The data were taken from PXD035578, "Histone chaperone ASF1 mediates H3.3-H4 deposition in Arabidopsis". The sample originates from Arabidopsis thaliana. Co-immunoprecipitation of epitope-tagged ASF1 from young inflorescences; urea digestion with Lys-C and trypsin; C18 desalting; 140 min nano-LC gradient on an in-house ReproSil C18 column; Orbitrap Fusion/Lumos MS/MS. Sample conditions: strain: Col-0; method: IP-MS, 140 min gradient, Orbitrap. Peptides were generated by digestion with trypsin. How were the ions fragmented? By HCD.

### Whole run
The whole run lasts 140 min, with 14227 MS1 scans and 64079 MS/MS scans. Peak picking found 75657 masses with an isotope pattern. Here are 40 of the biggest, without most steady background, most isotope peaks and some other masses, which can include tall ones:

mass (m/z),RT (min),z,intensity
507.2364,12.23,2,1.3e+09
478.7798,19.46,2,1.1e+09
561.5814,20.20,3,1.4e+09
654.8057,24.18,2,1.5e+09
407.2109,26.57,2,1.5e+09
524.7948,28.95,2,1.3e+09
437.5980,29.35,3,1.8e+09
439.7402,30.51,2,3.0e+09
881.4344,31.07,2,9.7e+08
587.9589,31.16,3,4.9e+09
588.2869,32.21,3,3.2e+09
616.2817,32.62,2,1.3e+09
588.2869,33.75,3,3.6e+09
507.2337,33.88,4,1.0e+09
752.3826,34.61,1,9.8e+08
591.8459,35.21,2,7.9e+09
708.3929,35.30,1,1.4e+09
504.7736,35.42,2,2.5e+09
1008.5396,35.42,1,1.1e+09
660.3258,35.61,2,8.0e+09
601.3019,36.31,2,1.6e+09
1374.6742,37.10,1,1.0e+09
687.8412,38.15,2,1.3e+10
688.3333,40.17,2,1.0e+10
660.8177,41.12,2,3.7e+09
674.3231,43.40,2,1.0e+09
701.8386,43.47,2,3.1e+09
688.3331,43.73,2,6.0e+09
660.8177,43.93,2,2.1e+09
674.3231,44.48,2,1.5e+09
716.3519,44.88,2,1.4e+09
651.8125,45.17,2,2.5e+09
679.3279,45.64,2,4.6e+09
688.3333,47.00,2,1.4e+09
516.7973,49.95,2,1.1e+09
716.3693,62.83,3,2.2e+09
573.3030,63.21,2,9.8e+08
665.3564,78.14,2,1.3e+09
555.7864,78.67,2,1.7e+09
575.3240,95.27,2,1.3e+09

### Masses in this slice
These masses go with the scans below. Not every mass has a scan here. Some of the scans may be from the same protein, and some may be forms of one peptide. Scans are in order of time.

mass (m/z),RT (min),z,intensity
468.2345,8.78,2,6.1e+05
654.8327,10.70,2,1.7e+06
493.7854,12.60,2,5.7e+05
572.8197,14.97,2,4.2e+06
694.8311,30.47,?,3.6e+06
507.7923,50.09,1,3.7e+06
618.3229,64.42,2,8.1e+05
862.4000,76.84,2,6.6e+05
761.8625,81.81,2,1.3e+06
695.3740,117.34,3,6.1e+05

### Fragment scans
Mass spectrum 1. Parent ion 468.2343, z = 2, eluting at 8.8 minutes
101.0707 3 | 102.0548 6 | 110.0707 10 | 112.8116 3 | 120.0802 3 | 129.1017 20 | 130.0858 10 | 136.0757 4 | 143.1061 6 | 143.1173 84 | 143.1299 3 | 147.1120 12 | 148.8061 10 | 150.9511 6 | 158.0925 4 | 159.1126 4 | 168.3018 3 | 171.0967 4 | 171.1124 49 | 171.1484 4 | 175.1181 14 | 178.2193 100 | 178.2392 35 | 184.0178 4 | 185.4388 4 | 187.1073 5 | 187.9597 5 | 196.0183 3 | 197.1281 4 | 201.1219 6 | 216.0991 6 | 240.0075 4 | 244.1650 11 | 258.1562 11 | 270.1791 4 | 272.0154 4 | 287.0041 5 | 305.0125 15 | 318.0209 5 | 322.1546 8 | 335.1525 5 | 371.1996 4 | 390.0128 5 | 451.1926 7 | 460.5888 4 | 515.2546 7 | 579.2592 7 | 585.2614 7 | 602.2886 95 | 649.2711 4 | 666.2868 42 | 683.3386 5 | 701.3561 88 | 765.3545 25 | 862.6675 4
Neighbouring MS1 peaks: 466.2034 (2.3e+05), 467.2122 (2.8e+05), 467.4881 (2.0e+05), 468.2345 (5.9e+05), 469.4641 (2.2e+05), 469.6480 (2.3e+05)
Likeliest peptide: AVVSQEM(ox)R
Posterior probability: 99%
Competing matches: none close
From: At2g44430 (At2g44430, O64877)
Ions assigned: 175.1181 = y1 | 322.1546 = y2 | 451.1926 = y3 | 579.2592 = y4 | 666.2868 = y5 | 765.3545 = y6 | 171.1124 = b2 | 270.1791 = b3 | 158.0925 = y1-NH3 | 258.1562 = y2-CH4SO | 515.2546 = y4-CH4SO | 602.2886 = y5-CH4SO | 649.2711 = y5-NH3 | 701.3561 = y6-CH4SO | 143.1173 = a2 | 101.0707 = Imm-Q | 102.0548 = Imm-E

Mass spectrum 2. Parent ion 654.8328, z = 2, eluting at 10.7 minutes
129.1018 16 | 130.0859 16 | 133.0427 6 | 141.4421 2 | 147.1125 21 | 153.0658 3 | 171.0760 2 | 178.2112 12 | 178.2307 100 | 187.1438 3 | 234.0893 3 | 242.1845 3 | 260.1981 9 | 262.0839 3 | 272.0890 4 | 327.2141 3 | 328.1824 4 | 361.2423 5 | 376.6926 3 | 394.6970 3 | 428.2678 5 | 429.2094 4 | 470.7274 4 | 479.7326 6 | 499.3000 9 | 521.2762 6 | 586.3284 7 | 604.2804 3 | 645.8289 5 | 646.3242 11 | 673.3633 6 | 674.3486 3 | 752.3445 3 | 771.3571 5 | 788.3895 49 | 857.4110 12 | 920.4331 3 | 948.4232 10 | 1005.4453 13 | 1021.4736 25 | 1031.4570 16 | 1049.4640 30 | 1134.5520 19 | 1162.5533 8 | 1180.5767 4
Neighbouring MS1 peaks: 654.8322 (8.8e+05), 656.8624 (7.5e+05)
Likeliest peptide: RVATASSDC(cam)TIK
Posterior probability: 99%
Competing matches: none close
From: Protein transport protein SEC13 homolog A (SEC13A, Q9SRI1)
Ions assigned: 147.1125 = y1 | 260.1981 = y2 | 361.2423 = y3 | 521.2762 = y4 | 327.2141 = b3 | 428.2678 = b4 | 499.3000 = b5 | 586.3284 = b6 | 673.3633 = b7 | 788.3895 = b8 | 394.6970 = b8(2+) | 948.4232 = b9 | 1049.4640 = b10 | 1162.5533 = b11 | 129.1018 = y1-H2O | 130.0859 = y1-NH3 | 242.1845 = y2-H2O | 1134.5520 = y11-H2O | 328.1824 = b7-H2O(2+) | 771.3571 = b8-NH3 | 1031.4570 = b10-H2O | 1021.4736 = a10 | 645.8289 = precursor-H2O(2+) | 646.3242 = precursor-NH3(2+) | 234.0893 = int C(cam)T-CO | 262.0839 = int C(cam)T | 133.0427 = Imm-C(cam)

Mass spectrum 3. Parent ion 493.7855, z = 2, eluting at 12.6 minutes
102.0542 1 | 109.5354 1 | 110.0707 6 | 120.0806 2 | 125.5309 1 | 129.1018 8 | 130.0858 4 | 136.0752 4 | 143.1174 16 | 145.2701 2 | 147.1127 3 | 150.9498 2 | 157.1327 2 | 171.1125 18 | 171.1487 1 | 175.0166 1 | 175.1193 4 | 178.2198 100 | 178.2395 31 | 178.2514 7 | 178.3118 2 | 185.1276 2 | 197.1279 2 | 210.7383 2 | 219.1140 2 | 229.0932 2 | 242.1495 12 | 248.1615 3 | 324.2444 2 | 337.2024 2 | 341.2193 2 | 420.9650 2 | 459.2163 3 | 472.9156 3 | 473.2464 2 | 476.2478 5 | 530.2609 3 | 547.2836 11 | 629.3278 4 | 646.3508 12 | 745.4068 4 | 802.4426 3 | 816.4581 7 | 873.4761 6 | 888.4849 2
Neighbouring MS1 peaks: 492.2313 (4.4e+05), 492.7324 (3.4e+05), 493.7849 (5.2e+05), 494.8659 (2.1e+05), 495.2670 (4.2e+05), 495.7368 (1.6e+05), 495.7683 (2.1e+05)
Likeliest peptide: VAAVVANNTK
Posterior probability: 99%
Competing matches: none close
From: At2g44430 (At2g44430, O64877)
Ions assigned: 147.1127 = y1 | 248.1615 = y2 | 476.2478 = y4 | 547.2836 = y5 | 646.3508 = y6 | 816.4581 = y8 | 171.1125 = b2 | 242.1495 = b3 | 341.2193 = b4 | 129.1018 = y1-H2O | 130.0858 = y1-NH3 | 459.2163 = y4-NH3 | 530.2609 = y5-NH3 | 629.3278 = y6-NH3 | 143.1174 = a2

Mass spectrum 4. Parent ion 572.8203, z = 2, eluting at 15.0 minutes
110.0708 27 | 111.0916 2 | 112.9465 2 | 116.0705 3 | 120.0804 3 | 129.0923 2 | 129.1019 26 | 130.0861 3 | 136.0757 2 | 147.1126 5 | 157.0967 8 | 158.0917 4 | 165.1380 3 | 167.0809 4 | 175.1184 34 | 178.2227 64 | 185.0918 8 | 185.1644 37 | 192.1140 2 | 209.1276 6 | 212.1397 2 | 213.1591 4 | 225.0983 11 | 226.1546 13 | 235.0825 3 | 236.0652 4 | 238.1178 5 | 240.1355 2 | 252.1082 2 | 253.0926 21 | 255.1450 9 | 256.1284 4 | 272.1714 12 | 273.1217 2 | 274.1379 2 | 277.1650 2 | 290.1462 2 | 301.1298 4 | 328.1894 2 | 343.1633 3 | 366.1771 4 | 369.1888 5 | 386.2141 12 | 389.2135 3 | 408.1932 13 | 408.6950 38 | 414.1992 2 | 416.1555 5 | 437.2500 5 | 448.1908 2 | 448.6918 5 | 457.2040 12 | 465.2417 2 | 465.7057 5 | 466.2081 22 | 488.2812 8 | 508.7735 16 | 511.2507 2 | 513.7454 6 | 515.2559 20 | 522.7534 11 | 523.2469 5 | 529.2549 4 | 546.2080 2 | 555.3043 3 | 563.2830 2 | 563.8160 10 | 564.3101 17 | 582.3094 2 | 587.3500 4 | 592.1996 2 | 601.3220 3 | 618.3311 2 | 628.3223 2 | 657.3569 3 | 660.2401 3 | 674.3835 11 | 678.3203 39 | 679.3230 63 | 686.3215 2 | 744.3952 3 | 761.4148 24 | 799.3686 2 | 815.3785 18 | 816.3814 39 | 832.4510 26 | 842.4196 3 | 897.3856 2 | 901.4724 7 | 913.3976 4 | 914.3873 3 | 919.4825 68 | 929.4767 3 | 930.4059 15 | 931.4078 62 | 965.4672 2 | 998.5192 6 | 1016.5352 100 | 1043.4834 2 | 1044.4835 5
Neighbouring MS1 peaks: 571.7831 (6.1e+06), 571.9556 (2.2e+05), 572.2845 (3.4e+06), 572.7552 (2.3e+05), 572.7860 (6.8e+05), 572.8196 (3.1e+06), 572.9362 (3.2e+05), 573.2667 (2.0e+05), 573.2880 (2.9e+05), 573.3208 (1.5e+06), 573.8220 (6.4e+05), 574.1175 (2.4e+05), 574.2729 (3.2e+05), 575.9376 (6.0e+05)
Likeliest peptide: KPSASSVVVDR
Posterior probability: 99%
Competing matches: none close
From: Sequence-specific DNA binding transcription factor (At3g54390, A0A1I9LTW1)
Ions assigned: 175.1184 = y1 | 290.1462 = y2 | 389.2135 = y3 | 488.2812 = y4 | 587.3500 = y5 | 674.3835 = y6 | 761.4148 = y7 | 832.4510 = y8 | 919.4825 = y9 | 1016.5352 = y10 | 508.7735 = y10(2+) | 226.1546 = b2 | 657.3569 = b7 | 158.0917 = y1-NH3 | 273.1217 = y2-NH3 | 901.4724 = y9-H2O | 998.5192 = y10-H2O | 209.1276 = b2-NH3 | 563.8160 = precursor-H2O(2+) | 564.3101 = precursor-NH3(2+) | 238.1178 = int PSA-H2O | 256.1284 = int PSA | 274.1379 = int SSV | 343.1633 = int PSAS

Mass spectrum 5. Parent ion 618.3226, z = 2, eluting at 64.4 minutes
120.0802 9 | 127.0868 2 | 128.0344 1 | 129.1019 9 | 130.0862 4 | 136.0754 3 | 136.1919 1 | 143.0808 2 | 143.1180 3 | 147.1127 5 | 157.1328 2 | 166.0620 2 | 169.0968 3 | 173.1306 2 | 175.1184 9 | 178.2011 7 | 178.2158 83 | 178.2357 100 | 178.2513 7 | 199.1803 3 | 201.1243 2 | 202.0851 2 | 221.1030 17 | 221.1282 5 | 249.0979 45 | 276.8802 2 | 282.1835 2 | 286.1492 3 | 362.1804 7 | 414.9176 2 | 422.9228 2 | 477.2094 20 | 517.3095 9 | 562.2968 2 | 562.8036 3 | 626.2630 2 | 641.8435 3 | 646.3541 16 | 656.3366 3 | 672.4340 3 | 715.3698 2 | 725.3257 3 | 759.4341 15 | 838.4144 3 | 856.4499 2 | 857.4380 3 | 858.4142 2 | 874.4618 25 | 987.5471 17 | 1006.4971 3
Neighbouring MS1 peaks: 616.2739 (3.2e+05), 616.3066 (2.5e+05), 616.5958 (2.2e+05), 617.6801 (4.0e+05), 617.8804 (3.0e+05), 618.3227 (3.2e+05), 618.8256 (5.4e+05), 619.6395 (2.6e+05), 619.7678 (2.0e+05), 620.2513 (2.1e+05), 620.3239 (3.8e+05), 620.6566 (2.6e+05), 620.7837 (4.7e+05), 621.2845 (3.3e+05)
Likeliest peptide: (pyro)-QHLDIETIQR
Posterior probability: 99%
Competing matches: none close
From: At2g44430 (At2g44430, O64877)
Ions assigned: 175.1184 = y1 | 517.3095 = y4 | 646.3541 = y5 | 759.4341 = y6 | 874.4618 = y7 | 987.5471 = y8 | 562.8036 = y9(2+) | 249.0979 = b2 | 362.1804 = b3 | 477.2094 = b4 | 286.1492 = y2-NH3 | 856.4499 = y7-H2O | 857.4380 = y7-NH3 | 221.1030 = a2

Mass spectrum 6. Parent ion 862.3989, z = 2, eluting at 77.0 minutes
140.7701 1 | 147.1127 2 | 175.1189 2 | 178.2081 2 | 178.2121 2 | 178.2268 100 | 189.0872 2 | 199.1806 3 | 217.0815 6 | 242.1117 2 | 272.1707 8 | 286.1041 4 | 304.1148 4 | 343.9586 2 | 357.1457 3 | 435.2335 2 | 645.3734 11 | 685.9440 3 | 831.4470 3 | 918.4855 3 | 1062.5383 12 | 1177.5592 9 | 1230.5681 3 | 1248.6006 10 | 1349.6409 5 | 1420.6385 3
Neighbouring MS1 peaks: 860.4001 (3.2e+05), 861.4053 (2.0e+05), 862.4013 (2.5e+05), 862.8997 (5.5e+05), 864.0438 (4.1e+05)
Likeliest peptide: SESATADGSSWPLYPR
Posterior probability: 99%
Competing matches: none close
From: Sequence-specific DNA binding transcription factor (At3g54390, A0A1I9LTW1)
Ions assigned: 175.1189 = y1 | 272.1707 = y2 | 435.2335 = y3 | 645.3734 = y5 | 831.4470 = y6 | 918.4855 = y7 | 1062.5383 = y9 | 1177.5592 = y10 | 1248.6006 = y11 | 1349.6409 = y12 | 217.0815 = b2 | 304.1148 = b3 | 1230.5681 = y11-H2O | 286.1041 = b3-H2O | 357.1457 = b4-H2O | 189.0872 = a2

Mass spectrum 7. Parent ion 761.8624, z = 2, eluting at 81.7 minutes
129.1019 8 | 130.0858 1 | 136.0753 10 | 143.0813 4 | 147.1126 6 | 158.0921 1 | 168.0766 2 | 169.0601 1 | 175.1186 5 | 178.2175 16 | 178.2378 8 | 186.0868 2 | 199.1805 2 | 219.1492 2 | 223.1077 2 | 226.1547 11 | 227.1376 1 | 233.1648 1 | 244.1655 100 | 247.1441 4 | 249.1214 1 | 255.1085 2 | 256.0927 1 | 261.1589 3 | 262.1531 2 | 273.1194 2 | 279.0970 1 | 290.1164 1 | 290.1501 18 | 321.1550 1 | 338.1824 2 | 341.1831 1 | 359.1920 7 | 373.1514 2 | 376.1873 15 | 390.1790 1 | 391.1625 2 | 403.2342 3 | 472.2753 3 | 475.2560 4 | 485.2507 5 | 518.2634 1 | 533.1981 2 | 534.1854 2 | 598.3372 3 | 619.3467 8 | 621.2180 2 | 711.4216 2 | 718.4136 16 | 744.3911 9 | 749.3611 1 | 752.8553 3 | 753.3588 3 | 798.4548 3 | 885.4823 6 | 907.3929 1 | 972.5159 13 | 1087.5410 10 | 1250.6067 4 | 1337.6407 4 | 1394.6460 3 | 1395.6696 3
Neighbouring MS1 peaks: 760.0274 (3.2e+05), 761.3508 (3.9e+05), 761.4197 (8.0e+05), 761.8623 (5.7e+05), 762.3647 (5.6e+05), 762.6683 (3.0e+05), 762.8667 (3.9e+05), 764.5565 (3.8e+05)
Likeliest peptide: QGSYDSSSLIFYR
Posterior probability: 99%
Competing matches: none close
From: At2g44430 (At2g44430, O64877)
Ions assigned: 175.1186 = y1 | 338.1824 = y2 | 485.2507 = y3 | 598.3372 = y4 | 711.4216 = y5 | 798.4548 = y6 | 885.4823 = y7 | 972.5159 = y8 | 1087.5410 = y9 | 1250.6067 = y10 | 1337.6407 = y11 | 1394.6460 = y12 | 186.0868 = b2 | 273.1194 = b3 | 321.1550 = y2-NH3 | 168.0766 = b2-H2O | 169.0601 = b2-NH3 | 255.1085 = b3-H2O | 256.0927 = b3-NH3 | 533.1981 = b5-H2O | 534.1854 = b5-NH3 | 621.2180 = b6-NH3 | 158.0921 = a2 | 752.8553 = precursor-H2O(2+) | 136.0753 = Imm-Y | 753.3588 = precursor-H2O(2+)+i

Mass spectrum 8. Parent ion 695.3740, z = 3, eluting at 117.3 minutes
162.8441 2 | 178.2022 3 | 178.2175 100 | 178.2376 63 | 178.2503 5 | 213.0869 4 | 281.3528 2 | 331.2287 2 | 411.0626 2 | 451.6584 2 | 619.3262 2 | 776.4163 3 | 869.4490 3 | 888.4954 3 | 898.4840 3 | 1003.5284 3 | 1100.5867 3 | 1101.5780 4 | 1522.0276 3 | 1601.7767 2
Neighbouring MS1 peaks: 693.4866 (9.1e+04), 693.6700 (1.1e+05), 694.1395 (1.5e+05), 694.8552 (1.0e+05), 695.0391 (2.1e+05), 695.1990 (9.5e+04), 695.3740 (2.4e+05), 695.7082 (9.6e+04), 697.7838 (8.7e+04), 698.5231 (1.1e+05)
Likeliest peptide: unidentified

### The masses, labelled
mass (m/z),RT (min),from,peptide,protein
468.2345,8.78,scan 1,AVVSQEM(ox)R,At2g44430 (O64877)
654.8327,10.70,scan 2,RVATASSDC(cam)TIK,SEC13A
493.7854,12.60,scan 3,VAAVVANNTK,At2g44430 (O64877)
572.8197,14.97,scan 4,KPSASSVVVDR,Sequence-specific DNA binding transcription factor (A0A1I9LTW1)
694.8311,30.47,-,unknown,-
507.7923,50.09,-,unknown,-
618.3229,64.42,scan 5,(pyro)-QHLDIETIQR,At2g44430 (O64877)
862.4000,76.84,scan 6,SESATADGSSWPLYPR,Sequence-specific DNA binding transcription factor (A0A1I9LTW1)
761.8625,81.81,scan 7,QGSYDSSSLIFYR,At2g44430 (O64877)
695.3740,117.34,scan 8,unknown,-

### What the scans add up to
- Scans 1, 3, 5 and 7: 4 peptides of At2g44430 (At2g44430, O64877). These scans cover residues 346-355, 359-371, 399-406 and 498-507 of its 646 residues.
- Scans 4 and 6: 2 peptides of Sequence-specific DNA binding transcription factor (At3g54390, A0A1I9LTW1). These scans cover residues 38-48 and 119-134 of its 312 residues.